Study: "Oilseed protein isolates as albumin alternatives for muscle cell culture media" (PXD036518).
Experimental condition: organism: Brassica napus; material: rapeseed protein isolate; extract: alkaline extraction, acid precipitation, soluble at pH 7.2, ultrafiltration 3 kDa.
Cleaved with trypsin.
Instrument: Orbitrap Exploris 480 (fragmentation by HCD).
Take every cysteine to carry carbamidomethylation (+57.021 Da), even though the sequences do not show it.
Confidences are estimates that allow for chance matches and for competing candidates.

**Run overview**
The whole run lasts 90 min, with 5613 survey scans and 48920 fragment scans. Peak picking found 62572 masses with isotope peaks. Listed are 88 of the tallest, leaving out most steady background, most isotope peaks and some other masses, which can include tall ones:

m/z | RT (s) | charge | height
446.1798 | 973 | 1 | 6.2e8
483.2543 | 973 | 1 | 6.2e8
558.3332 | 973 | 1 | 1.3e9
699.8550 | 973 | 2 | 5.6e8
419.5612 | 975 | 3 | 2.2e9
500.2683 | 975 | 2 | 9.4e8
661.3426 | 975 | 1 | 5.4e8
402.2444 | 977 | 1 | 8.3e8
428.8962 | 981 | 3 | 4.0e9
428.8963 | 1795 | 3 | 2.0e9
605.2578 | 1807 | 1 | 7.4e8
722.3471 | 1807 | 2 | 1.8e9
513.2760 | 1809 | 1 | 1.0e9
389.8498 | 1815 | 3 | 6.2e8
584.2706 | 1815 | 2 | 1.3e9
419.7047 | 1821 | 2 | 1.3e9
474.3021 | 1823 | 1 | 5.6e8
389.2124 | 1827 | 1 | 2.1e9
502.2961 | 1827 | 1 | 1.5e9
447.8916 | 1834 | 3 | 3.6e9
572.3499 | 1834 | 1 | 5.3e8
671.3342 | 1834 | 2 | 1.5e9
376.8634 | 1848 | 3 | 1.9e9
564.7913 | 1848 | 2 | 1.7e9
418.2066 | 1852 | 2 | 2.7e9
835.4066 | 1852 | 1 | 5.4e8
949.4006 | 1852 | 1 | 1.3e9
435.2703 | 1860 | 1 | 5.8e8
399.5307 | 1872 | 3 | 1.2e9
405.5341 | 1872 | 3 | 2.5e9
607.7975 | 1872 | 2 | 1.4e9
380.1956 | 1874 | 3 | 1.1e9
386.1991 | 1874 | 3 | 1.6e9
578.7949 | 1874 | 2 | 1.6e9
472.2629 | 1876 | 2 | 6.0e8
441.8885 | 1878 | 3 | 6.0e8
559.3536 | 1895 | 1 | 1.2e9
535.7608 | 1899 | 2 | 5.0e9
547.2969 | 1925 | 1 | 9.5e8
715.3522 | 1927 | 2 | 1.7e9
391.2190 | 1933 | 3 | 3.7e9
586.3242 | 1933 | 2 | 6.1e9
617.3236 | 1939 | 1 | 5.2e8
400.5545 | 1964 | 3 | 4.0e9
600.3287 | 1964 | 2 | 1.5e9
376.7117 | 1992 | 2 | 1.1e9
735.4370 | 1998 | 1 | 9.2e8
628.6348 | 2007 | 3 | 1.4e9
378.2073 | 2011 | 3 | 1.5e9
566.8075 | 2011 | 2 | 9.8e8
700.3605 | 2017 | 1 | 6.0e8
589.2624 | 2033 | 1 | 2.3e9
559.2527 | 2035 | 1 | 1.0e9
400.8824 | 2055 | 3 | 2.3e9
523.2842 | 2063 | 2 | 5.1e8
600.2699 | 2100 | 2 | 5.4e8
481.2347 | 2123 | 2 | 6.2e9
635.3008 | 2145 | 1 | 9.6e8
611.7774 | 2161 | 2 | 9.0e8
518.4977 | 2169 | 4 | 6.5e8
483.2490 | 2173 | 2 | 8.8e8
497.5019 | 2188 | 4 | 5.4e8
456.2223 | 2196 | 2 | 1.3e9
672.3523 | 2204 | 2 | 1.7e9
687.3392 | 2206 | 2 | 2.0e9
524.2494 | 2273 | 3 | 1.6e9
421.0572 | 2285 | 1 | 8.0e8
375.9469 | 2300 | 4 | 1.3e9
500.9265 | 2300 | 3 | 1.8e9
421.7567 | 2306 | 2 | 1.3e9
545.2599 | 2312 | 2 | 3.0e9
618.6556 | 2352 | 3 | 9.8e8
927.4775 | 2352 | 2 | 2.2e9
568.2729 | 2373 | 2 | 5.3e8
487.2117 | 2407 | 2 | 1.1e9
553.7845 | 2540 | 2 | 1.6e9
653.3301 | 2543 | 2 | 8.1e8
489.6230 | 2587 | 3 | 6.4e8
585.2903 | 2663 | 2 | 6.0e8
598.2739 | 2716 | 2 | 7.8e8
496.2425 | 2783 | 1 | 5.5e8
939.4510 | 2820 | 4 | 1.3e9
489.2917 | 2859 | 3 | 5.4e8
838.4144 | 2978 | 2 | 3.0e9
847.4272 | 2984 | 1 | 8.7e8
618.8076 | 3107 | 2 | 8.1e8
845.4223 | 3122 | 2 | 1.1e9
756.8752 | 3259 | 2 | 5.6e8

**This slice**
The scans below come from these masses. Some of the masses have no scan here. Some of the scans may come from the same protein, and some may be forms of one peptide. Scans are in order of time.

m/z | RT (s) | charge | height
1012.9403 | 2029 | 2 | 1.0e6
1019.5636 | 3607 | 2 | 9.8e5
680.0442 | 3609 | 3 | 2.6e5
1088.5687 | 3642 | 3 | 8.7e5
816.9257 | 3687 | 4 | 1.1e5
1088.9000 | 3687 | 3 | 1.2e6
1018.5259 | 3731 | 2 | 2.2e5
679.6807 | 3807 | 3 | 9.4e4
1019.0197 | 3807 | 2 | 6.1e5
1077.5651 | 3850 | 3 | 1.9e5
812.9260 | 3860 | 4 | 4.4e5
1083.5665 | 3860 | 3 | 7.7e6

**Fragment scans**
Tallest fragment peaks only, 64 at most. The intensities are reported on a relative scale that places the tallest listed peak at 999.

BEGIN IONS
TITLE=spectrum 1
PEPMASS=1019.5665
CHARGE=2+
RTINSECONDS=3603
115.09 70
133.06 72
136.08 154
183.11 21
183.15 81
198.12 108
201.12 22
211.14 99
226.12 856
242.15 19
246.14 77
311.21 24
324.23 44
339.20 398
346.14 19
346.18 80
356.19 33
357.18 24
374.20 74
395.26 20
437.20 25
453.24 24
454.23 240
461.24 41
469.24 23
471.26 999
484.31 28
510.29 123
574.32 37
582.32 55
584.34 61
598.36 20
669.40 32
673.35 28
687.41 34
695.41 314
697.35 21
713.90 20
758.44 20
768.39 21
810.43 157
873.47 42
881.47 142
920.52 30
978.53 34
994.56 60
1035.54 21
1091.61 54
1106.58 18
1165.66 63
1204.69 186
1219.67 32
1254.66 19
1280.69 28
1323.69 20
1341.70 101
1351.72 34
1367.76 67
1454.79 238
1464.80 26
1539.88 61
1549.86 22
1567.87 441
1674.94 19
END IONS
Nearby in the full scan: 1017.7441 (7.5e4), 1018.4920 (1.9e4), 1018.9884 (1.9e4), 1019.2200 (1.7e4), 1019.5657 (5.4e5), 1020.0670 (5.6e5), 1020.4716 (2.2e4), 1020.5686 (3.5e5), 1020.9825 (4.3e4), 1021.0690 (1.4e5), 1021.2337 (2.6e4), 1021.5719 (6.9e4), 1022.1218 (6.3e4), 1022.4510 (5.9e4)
Annotated peaks:
- y4, 471.26
- internal PQ, 226.12
- b14, 1567.87
- internal IPQ, 339.20
- internal PNKEII, 695.41
- y4-NH3, 454.23
- b13, 1454.79
- immonium Y, 136.08
- internal PIIAD, 510.29
- internal PQ-CO, 198.12
- b12, 1341.70
- internal PI, 211.14
- internal PI-CO, 183.15
- b3-H2O, 346.18
- y2, 246.14
- y3, 374.20
- y1, 133.06
- y10, 1165.66
- y5, 584.34
- a14, 1539.88
- internal PNKEI, 582.32
- internal PII, 324.23
- b8, 873.47
- b4, 461.24
- b5, 574.32
- y12, 1351.72
- b6, 687.41
- y3-H2O, 356.19
- b6-H2O, 669.40
- y11, 1280.69
- internal KEII, 484.31
- y13, 1464.80
- y4-H2O, 453.24
- y3-NH3, 357.18
- internal PNKE, 469.24
- b2, 201.12
- b14-H2O, 1549.86
- b2-H2O, 183.11
- internal PIIA, 395.26
- b7, 758.44
- b12-H2O, 1323.69
- y15, 1674.94
- internal QL, 242.15
Match: VTYPIIADPNKEIIPQLN, 0.99

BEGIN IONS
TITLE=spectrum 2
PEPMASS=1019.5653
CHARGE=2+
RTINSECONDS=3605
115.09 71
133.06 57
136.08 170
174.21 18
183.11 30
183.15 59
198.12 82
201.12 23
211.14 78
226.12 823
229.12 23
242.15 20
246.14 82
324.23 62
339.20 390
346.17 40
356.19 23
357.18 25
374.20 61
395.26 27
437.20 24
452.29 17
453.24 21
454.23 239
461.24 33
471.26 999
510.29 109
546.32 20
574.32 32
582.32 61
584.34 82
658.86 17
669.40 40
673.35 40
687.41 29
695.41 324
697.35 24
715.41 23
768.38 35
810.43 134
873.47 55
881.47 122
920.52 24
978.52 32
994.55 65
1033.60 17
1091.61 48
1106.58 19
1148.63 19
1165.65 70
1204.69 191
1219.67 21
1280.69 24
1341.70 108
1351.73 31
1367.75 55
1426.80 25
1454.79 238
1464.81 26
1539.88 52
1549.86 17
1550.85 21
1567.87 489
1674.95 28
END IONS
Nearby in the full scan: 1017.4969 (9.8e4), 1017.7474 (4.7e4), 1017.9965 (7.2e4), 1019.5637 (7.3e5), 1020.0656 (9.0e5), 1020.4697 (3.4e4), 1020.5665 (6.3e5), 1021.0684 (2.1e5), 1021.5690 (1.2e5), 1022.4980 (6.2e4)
The same precursor as scan 1 and at about the same time. Recurring here: scan 1's y3, y4, y5, y10, y11, y12, y13 and y15.
Annotated peaks:
- y4, 471.26
- internal PQ, 226.12
- b14, 1567.87
- internal IPQ, 339.20
- internal PNKEII, 695.41
- y4-NH3, 454.23
- b13, 1454.79
- immonium Y, 136.08
- internal PIIAD, 510.29
- b12, 1341.70
- y2, 246.14
- y5, 584.34
- internal PQ-CO, 198.12
- internal PI, 211.14
- y10, 1165.65
- internal PII, 324.23
- y3, 374.20
- internal PNKEI, 582.32
- internal PI-CO, 183.15
- y1, 133.06
- b8, 873.47
- a14, 1539.88
- b6-H2O, 669.40
- b3-H2O, 346.17
- b4, 461.24
- b5, 574.32
- y12, 1351.73
- b2-H2O, 183.11
- b6, 687.41
- y15, 1674.95
- internal PIIA, 395.26
- y13, 1464.81
- y3-NH3, 357.18
- a13, 1426.80
- y11, 1280.69
- y3-H2O, 356.19
- b2, 201.12
- y2-NH3, 229.12
- y4-H2O, 453.24
- b14-NH3, 1550.85
- internal QL, 242.15
- y10-NH3, 1148.63
- internal IIPQ, 452.29
- b14-H2O, 1549.86
Match: VTYPIIADPNKEIIPQLN, 0.99

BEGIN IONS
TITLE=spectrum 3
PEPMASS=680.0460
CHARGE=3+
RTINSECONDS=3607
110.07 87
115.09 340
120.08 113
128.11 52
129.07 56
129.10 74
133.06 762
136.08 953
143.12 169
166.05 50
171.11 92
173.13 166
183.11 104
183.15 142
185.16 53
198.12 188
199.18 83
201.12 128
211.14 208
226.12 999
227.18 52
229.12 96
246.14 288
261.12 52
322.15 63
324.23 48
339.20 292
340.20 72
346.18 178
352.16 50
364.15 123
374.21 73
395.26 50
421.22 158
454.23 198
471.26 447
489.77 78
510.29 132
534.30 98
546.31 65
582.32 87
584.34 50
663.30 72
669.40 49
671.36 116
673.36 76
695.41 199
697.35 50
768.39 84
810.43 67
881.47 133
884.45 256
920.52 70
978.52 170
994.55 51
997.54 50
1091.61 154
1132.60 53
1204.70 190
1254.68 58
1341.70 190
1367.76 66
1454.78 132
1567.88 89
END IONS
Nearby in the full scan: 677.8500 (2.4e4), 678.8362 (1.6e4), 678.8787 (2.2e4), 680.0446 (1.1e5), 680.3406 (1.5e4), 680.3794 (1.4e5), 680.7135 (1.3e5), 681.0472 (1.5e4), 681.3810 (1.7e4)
The same neutral mass as scan 2, at another charge and at about the same time. The peaks in common include that scan's b12, b13, b14, y1, y2, y3, y4 and y5.
Annotated peaks:
- internal PQ, 226.12
- immonium Y, 136.08
- y1, 133.06
- y4, 471.26
- internal IPQ, 339.20
- y2, 246.14
- internal PI, 211.14
- internal PNKEII, 695.41
- y4-NH3, 454.23
- b12, 1341.70
- internal PQ-CO, 198.12
- b3-H2O, 346.18
- a2, 173.13
- internal PI-CO, 183.15
- b13, 1454.78
- internal PIIAD, 510.29
- b2, 201.12
- b12++, 671.36
- b2-H2O, 183.11
- y2-NH3, 229.12
- b14, 1567.88
- internal PNKEI, 582.32
- internal II-CO, 199.18
- y3, 374.21
- internal II, 227.18
- internal YP, 261.12
- y5, 584.34
- internal PIIA, 395.26
- b6-H2O, 669.40
- internal PII, 324.23
Match: VTYPIIADPNKEIIPQLN, 0.90

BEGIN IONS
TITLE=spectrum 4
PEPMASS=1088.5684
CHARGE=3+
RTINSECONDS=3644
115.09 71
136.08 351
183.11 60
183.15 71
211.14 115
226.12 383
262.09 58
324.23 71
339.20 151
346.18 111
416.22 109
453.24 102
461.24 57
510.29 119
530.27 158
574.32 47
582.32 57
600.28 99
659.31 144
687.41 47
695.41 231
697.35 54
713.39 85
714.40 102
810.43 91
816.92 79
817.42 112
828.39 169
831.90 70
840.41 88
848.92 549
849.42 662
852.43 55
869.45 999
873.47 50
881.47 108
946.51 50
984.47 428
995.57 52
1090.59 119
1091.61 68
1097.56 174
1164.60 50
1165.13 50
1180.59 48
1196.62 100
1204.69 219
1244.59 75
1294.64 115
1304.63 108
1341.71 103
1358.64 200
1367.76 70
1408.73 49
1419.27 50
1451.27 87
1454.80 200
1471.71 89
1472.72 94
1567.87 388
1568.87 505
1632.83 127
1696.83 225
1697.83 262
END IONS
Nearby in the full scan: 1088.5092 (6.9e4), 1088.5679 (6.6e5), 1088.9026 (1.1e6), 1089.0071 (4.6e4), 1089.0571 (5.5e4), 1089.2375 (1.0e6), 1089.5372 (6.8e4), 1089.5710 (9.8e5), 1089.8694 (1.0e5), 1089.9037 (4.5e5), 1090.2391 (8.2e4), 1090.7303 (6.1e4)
Against scan 1, the neutral mass is about 1225.56 Da heavier. Shared peaks include scan 1's b4, b5, b6, b8, b12, b13 and b14. Moved by the same mass: that scan's y1 to 1358.64 (y12 here), y2 to 1471.71 (y13 here), y4 to 1696.83 (y15 here).
Annotated peaks:
- y8, 869.45
- y15++ M+1, 849.42
- y15++, 848.92
- b14 M+1, 1568.87
- y9, 984.47
- b14, 1567.87
- internal PQ, 226.12
- immonium Y, 136.08
- y15 M+1, 1697.83
- internal PNKEII, 695.41
- y15, 1696.83
- b13, 1454.80
- y12, 1358.64
- y10, 1097.56
- y5, 530.27
- internal IPQ, 339.20
- y6, 659.31
- y15-CH4SO, 1632.83
- internal PIIAD, 510.29
- internal PI, 211.14
- y12-CH4SO, 1294.64
- y15-CH4SO++ M+1, 817.42
- b3-H2O, 346.18
- y4, 416.22
- b12, 1341.71
- internal PQLN, 453.24
- internal PQLNM[Oxidation], 600.28
- y13 M+1, 1472.72
- y13, 1471.71
- y15-NH3++, 840.41
- y15-CH4SO++, 816.92
- y11, 1244.59
- internal PI-CO, 183.15
- internal PII, 324.23
- b2-H2O, 183.11
- internal NM[Oxidation], 262.09
- b4, 461.24
- internal PNKEI, 582.32
- b8, 873.47
- y11-CH4SO, 1180.59
- b5, 574.32
- b6, 687.41
Match: VTYPIIADPNKEIIPQLNM[Oxidation]IDPIENGPSR, 0.99

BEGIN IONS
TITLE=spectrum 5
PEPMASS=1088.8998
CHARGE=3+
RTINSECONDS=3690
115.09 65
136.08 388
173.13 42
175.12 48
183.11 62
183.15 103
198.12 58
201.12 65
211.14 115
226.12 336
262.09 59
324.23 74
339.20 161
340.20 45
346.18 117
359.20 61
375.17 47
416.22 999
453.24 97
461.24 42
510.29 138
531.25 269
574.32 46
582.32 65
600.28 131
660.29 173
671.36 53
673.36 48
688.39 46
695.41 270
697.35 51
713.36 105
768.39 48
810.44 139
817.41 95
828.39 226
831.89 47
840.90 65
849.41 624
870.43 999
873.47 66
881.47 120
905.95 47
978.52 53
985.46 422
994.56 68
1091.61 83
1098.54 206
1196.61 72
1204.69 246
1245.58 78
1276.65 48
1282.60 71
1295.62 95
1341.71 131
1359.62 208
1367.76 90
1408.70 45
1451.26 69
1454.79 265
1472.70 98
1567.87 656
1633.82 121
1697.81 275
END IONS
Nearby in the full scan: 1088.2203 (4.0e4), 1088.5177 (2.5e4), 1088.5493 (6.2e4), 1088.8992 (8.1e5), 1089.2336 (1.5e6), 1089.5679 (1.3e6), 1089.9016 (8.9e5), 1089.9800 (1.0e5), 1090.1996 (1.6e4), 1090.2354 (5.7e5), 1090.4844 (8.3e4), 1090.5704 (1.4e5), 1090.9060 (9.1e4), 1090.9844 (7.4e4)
Compared with scan 4, the neutral mass is about 0.99 Da heavier. Shared peaks include that scan's b4, b5, b8, b12, b13, b14 and y4. Shifted by that mass: that scan's y5 to 531.25, y6 to 660.29, y8 to 870.43, y9 to 985.46, y10 to 1098.54.
Annotated peaks:
- y4, 416.22
- y8, 870.43
- b14, 1567.87
- y15++, 849.41
- y9, 985.46
- immonium Y, 136.08
- internal PQ, 226.12
- y15, 1697.81
- internal PNKEII, 695.41
- y5, 531.25
- b13, 1454.79
- y12, 1359.62
- y10, 1098.54
- y6, 660.29
- internal IPQ, 339.20
- internal PIIAD, 510.29
- internal PQLNM[Oxidation], 600.28
- b12, 1341.71
- y15-CH4SO, 1633.82
- b3-H2O, 346.18
- internal PI, 211.14
- internal PI-CO, 183.15
- y13, 1472.70
- internal PQLN, 453.24
- y15-CH4SO++, 817.41
- y12-CH4SO, 1295.62
- y11, 1245.58
- internal PII, 324.23
- y21++, 1196.61
- y26++, 1451.26
- b8, 873.47
- y15-NH3++, 840.90
- b2, 201.12
- internal PNKEI, 582.32
- b2-H2O, 183.11
- y3, 359.20
- internal NM[Oxidation], 262.09
- internal PQ-CO, 198.12
- b12++, 671.36
- y1, 175.12
- y16++, 905.95
- internal LNM[Oxidation], 375.17
- b5, 574.32
- y13-CH4SO, 1408.70
- a2, 173.13
- b4, 461.24
Match: VTYPIIADPNKEIIPQLNM[Oxidation]IDPIEN[Deamidated]GPSR, 0.99

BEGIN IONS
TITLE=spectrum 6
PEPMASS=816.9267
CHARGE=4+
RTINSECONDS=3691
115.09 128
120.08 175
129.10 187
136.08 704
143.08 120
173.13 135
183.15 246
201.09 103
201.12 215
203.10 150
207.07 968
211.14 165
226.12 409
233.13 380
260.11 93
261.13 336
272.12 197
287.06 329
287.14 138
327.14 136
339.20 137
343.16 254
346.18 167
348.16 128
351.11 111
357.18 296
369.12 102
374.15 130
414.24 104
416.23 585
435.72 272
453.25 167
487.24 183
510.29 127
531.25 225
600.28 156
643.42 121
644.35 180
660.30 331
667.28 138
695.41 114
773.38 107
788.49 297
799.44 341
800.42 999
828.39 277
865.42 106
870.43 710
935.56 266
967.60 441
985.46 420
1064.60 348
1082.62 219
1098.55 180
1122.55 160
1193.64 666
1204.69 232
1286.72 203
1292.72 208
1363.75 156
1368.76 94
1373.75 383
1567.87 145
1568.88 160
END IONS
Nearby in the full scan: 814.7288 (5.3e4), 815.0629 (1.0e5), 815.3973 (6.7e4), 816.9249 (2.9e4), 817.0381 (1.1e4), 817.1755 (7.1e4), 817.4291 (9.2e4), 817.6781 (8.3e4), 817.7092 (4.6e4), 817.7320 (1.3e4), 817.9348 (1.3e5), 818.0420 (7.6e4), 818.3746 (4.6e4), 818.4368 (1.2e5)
Same neutral mass as scan 5, in a different charge state and at about the same time. The peaks in common include scan 5's b2, b14, y4, y5, y6, y8, y9 and y10.
Annotated peaks:
- y8, 870.43
- immonium Y, 136.08
- y4, 416.23
- y9, 985.46
- y6, 660.30
- y8++, 435.72
- y5, 531.25
- b2, 201.12
- y10, 1098.55
- b3-H2O, 346.18
- internal PQLN, 453.25
- b14 M+1, 1568.88
- internal PQLNM[Oxidation], 600.28
- b14, 1567.87
- internal IPQ, 339.20
- a2, 173.13
- internal PIIAD, 510.29
- internal PNKEII, 695.41
- y7, 773.38
Match: VTYPIIADPNKEIIPQLNM[Oxidation]IDPIEN[Deamidated]GPSR, 0.80 / VTYPIIADPNKEIIP[Oxidation]QLNMIDPIEN[Deamidated]GPSR, 0.05

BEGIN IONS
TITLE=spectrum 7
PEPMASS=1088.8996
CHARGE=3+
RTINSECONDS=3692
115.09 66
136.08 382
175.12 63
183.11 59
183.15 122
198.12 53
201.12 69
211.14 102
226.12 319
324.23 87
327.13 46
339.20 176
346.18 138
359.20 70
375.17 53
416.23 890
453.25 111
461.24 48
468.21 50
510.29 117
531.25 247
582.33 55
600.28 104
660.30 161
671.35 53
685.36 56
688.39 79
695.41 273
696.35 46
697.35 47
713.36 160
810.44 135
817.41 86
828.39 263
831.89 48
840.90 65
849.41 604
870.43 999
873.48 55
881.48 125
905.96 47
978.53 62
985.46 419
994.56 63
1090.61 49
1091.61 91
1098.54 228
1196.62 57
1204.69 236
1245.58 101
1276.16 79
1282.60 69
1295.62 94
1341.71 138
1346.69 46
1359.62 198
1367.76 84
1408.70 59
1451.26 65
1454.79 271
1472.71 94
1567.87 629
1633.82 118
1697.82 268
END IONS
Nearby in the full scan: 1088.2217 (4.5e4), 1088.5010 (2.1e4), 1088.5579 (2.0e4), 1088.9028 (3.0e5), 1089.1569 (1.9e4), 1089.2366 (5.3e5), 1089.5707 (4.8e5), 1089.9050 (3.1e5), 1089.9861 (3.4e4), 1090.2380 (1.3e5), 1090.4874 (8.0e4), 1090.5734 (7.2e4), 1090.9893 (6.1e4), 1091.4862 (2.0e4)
Same precursor as scan 5 and at about the same time. The peaks in common include that scan's y11, y12, y13, y15, y15++, y16++, y21++ and y26++.
Annotated peaks:
- y8, 870.43
- y4, 416.23
- b14, 1567.87
- y15++, 849.41
- y9, 985.46
- immonium Y, 136.08
- internal PQ, 226.12
- internal PNKEII, 695.41
- b13, 1454.79
- y15, 1697.82
- y5, 531.25
- y10, 1098.54
- y12, 1359.62
- internal IPQ, 339.20
- y6, 660.30
- b3-H2O, 346.18
- b12, 1341.71
- internal PI-CO, 183.15
- y15-CH4SO, 1633.82
- internal PIIAD, 510.29
- internal PQLN, 453.25
- internal PQLNM[Oxidation], 600.28
- internal PI, 211.14
- y11, 1245.58
- y12-CH4SO, 1295.62
- y13, 1472.71
- internal PII, 324.23
- y15-CH4SO++, 817.41
- y3, 359.20
- b2, 201.12
- y15-NH3++, 840.90
- y26++, 1451.26
- y1, 175.12
- y13-CH4SO, 1408.70
- b2-H2O, 183.11
- y21++, 1196.62
- internal PNKEI, 582.33
- b8, 873.48
- internal PQ-CO, 198.12
- b12++, 671.35
- internal LNM[Oxidation], 375.17
- b4, 461.24
- y16++, 905.96
Match: VTYPIIADPNKEIIPQLNM[Oxidation]IDPIEN[Deamidated]GPSR, 0.99

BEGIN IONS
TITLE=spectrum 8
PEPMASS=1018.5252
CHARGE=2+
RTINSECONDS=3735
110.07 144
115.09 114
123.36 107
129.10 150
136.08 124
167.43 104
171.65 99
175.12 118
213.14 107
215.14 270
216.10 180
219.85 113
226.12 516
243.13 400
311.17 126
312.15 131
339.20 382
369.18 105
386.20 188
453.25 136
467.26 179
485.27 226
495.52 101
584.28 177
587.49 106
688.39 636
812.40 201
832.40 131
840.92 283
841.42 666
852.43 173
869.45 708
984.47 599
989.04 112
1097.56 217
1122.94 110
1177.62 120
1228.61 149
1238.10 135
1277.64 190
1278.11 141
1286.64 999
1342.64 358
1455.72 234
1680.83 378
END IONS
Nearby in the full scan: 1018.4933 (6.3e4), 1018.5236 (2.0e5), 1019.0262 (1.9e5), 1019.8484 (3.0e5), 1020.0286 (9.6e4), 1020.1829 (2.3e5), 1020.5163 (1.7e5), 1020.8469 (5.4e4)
Compared with scan 4, this peptide measures about 1227.65 Da lighter. Recurring here: that scan's y8, y9 and y10.
Annotated peaks:
- y8, 869.45
- y9, 984.47
- b2, 243.13
- internal IPQ, 339.20
- y15, 1680.83
- y12, 1342.64
- y15++, 840.92
- a2, 215.14
- y13, 1455.72
- y10, 1097.56
- internal PQLNM, 584.28
- internal PQLN, 453.25
- y15-NH3++, 832.40
- y1, 175.12
Match: EIIPQLNMIDPIENGPSR, 0.99

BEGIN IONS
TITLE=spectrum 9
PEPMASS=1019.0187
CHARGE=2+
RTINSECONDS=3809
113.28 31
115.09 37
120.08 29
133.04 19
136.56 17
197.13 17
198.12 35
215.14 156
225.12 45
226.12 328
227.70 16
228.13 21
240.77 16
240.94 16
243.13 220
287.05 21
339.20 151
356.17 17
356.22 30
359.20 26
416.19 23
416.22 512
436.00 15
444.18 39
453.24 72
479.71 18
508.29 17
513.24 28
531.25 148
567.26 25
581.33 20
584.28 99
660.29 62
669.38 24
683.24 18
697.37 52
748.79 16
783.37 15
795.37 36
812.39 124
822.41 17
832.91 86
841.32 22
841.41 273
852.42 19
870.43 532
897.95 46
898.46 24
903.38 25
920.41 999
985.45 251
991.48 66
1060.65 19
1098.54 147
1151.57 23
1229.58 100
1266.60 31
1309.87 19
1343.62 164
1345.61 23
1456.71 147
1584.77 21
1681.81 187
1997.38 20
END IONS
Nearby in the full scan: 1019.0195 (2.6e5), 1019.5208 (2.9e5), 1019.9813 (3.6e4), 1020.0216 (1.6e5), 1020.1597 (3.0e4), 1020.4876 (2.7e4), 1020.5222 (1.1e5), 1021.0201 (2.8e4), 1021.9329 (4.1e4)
Against scan 8, the neutral mass is about 0.99 Da heavier. The peaks in common include that scan's b2. Moved by the same mass: that scan's y8 to 870.43, y9 to 985.45, y10 to 1098.54, y12 to 1343.62, y13 to 1456.71.
Annotated peaks:
- y8, 870.43
- y4, 416.22
- internal PQ, 226.12
- y15++, 841.41
- y9, 985.45
- b2, 243.13
- y15, 1681.81
- y12, 1343.62
- a2, 215.14
- internal IPQ, 339.20
- y5, 531.25
- y10, 1098.54
- y13, 1456.71
- y11, 1229.58
- internal PQLNM, 584.28
- y15-NH3++, 832.91
- internal PQLN, 453.24
- y6, 660.29
- internal PQLNMI, 697.37
- y16++, 897.95
- b2-H2O, 225.12
- internal PQ-CO, 198.12
- b3, 356.22
- y5-H2O, 513.24
- y3, 359.20
- y14, 1584.77
- internal LN, 228.13
- b5, 581.33
- y8-H2O, 852.42
Match: EIIPQLNMIDPIEN[Deamidated]GPSR, 0.99

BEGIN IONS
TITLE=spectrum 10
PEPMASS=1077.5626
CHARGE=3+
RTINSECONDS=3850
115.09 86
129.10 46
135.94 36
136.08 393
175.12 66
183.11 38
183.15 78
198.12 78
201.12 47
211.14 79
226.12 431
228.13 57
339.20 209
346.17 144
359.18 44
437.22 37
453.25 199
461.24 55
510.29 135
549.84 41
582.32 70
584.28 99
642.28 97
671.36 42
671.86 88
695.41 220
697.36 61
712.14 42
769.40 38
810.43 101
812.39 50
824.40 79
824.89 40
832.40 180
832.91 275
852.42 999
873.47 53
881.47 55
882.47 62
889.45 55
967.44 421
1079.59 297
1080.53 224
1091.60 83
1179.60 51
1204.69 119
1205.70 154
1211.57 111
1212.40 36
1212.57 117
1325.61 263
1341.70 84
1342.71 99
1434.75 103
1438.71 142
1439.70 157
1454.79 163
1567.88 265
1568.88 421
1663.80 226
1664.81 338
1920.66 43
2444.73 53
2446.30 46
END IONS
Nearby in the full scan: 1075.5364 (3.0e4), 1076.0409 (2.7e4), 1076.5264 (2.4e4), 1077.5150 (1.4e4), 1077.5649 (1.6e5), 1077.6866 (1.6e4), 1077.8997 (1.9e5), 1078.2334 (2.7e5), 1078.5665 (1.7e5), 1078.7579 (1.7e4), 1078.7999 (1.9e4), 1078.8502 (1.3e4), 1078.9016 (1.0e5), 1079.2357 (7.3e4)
Relative to scan 4, the neutral mass is about 33.02 Da lighter. The peaks in common include that scan's b4, b8, b12, b13 and b14. Shifted by that mass, divided by the ion's charge: scan 4's y11 to 1211.57, y12 to 1325.61, y13 to 1438.71, y15 to 1663.80, y15++ to 832.40.
Annotated peaks:
- y8, 852.42
- internal PQ, 226.12
- y9, 967.44
- b14 M+1, 1568.88
- immonium Y, 136.08
- y15 M+1, 1664.81
- y15++ M+1, 832.91
- b14, 1567.88
- y12, 1325.61
- y15, 1663.80
- y10, 1080.53
- internal PNKEII, 695.41
- internal IPQ, 339.20
- internal PQLN, 453.25
- y15++, 832.40
- b13, 1454.79
- b3-H2O, 346.17
- y13, 1438.71
- internal PIIAD, 510.29
- y11 M+1, 1212.57
- y11, 1211.57
- internal PQLNM, 584.28
- b12 M+1, 1342.71
- y6, 642.28
- b12, 1341.70
- internal PI, 211.14
- internal PI-CO, 183.15
- internal PQ-CO, 198.12
- internal PNKEI, 582.32
- y1, 175.12
- internal LN, 228.13
- b4, 461.24
- b8, 873.47
- y21++, 1179.60
- b2, 201.12
- internal LNM, 359.18
- b12++, 671.36
- b2-H2O, 183.11
Match: VTYPIIADPNKEIIPQLNMIDPIEN[Ammonia-loss]GPSR, 0.70

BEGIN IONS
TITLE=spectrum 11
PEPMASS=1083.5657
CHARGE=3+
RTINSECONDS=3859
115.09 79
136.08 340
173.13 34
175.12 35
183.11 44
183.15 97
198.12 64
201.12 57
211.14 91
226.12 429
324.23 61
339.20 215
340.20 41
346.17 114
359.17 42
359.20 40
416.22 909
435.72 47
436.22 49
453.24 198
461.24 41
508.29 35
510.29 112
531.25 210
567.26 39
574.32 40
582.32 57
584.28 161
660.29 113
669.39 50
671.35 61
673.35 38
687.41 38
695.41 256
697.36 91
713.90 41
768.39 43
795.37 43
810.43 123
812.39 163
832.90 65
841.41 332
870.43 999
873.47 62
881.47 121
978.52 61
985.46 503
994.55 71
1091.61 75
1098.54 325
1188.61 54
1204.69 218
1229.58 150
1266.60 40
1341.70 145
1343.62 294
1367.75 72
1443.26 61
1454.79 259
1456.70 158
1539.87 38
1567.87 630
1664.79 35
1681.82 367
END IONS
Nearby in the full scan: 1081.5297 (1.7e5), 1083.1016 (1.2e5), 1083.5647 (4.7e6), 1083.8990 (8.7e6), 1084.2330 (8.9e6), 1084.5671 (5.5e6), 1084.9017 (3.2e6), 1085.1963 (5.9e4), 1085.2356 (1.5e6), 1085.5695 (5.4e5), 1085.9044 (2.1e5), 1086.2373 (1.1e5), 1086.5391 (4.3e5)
Relative to scan 7, the neutral mass is about 16.00 Da lighter. The peaks in common include that scan's y1, y3, y4, y5, y6, y8, y9 and y10. Shifted by that mass, divided by the ion's charge: scan 7's y11 to 1229.58, y12 to 1343.62, y13 to 1456.70, y15 to 1681.82, y15++ to 841.41.
Annotated peaks:
- y8, 870.43
- y4, 416.22
- b14, 1567.87
- y9, 985.46
- internal PQ, 226.12
- y15, 1681.82
- immonium Y, 136.08
- y15++, 841.41
- y10, 1098.54
- y12, 1343.62
- b13, 1454.79
- internal PNKEII, 695.41
- internal IPQ, 339.20
- y5, 531.25
- internal PQLN, 453.24
- internal PQLNM, 584.28
- y13, 1456.70
- y11, 1229.58
- b12, 1341.70
- b3-H2O, 346.17
- y6, 660.29
- internal PIIAD, 510.29
- internal PI-CO, 183.15
- internal PI, 211.14
- internal PQLNMI, 697.36
- y15-NH3++, 832.90
- internal PQ-CO, 198.12
- b8, 873.47
- b12++, 671.35
- internal PII, 324.23
- y26++, 1443.26
- b2, 201.12
- internal PNKEI, 582.32
- y21++, 1188.61
- b6-H2O, 669.39
- y8++ M+1, 436.22
- y8++, 435.72
- b2-H2O, 183.11
- internal LNM, 359.17
- b4, 461.24
- internal PNK, 340.20
- b5, 574.32
- y3, 359.20
- b6, 687.41
- a14, 1539.87
- y15-NH3, 1664.79
- y1, 175.12
- a2, 173.13
Match: VTYPIIADPNKEIIPQLNMIDPIEN[Deamidated]GPSR, 0.99

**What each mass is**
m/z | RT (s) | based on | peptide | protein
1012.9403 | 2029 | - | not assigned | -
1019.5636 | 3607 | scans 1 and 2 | VTYPIIADPNKEIIPQLN | Peroxiredoxin (A0A816L1W2)
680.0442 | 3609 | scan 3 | VTYPIIADPNKEIIPQLN | Peroxiredoxin (A0A816L1W2)
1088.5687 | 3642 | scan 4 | VTYPIIADPNKEIIPQLNM[Oxidation]IDPIENGPSR | Peroxiredoxin (A0A816L1W2)
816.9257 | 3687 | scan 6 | VTYPIIADPNKEIIPQLNM[Oxidation]IDPIEN[Deamidated]GPSR (site uncertain) | Peroxiredoxin (A0A816L1W2)
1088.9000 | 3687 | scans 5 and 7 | VTYPIIADPNKEIIPQLNM[Oxidation]IDPIEN[Deamidated]GPSR | Peroxiredoxin (A0A816L1W2)
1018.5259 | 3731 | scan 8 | EIIPQLNMIDPIENGPSR | Peroxiredoxin (A0A816L1W2)
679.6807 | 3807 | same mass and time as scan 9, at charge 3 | EIIPQLNMIDPIEN[Deamidated]GPSR | Peroxiredoxin (A0A816L1W2)
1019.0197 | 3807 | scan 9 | EIIPQLNMIDPIEN[Deamidated]GPSR | Peroxiredoxin (A0A816L1W2)
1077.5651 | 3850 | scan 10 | VTYPIIADPNKEIIPQLNMIDPIEN[Ammonia-loss]GPSR (uncertain) | Peroxiredoxin (A0A816L1W2), if the peptide is right
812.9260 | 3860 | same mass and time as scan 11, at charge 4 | VTYPIIADPNKEIIPQLNMIDPIEN[Deamidated]GPSR | Peroxiredoxin (A0A816L1W2)
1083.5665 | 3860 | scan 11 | VTYPIIADPNKEIIPQLNMIDPIEN[Deamidated]GPSR | Peroxiredoxin (A0A816L1W2)

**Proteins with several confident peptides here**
- Scans 1, 2, 3, 4, 5, 6, 7, 8, 9 and 11: 3 peptides of Peroxiredoxin (DARMORV10_C05P35800.1, A0A816L1W2). These scans cover residues 94-122 of its 216 residues. Scan 10 may belong here too.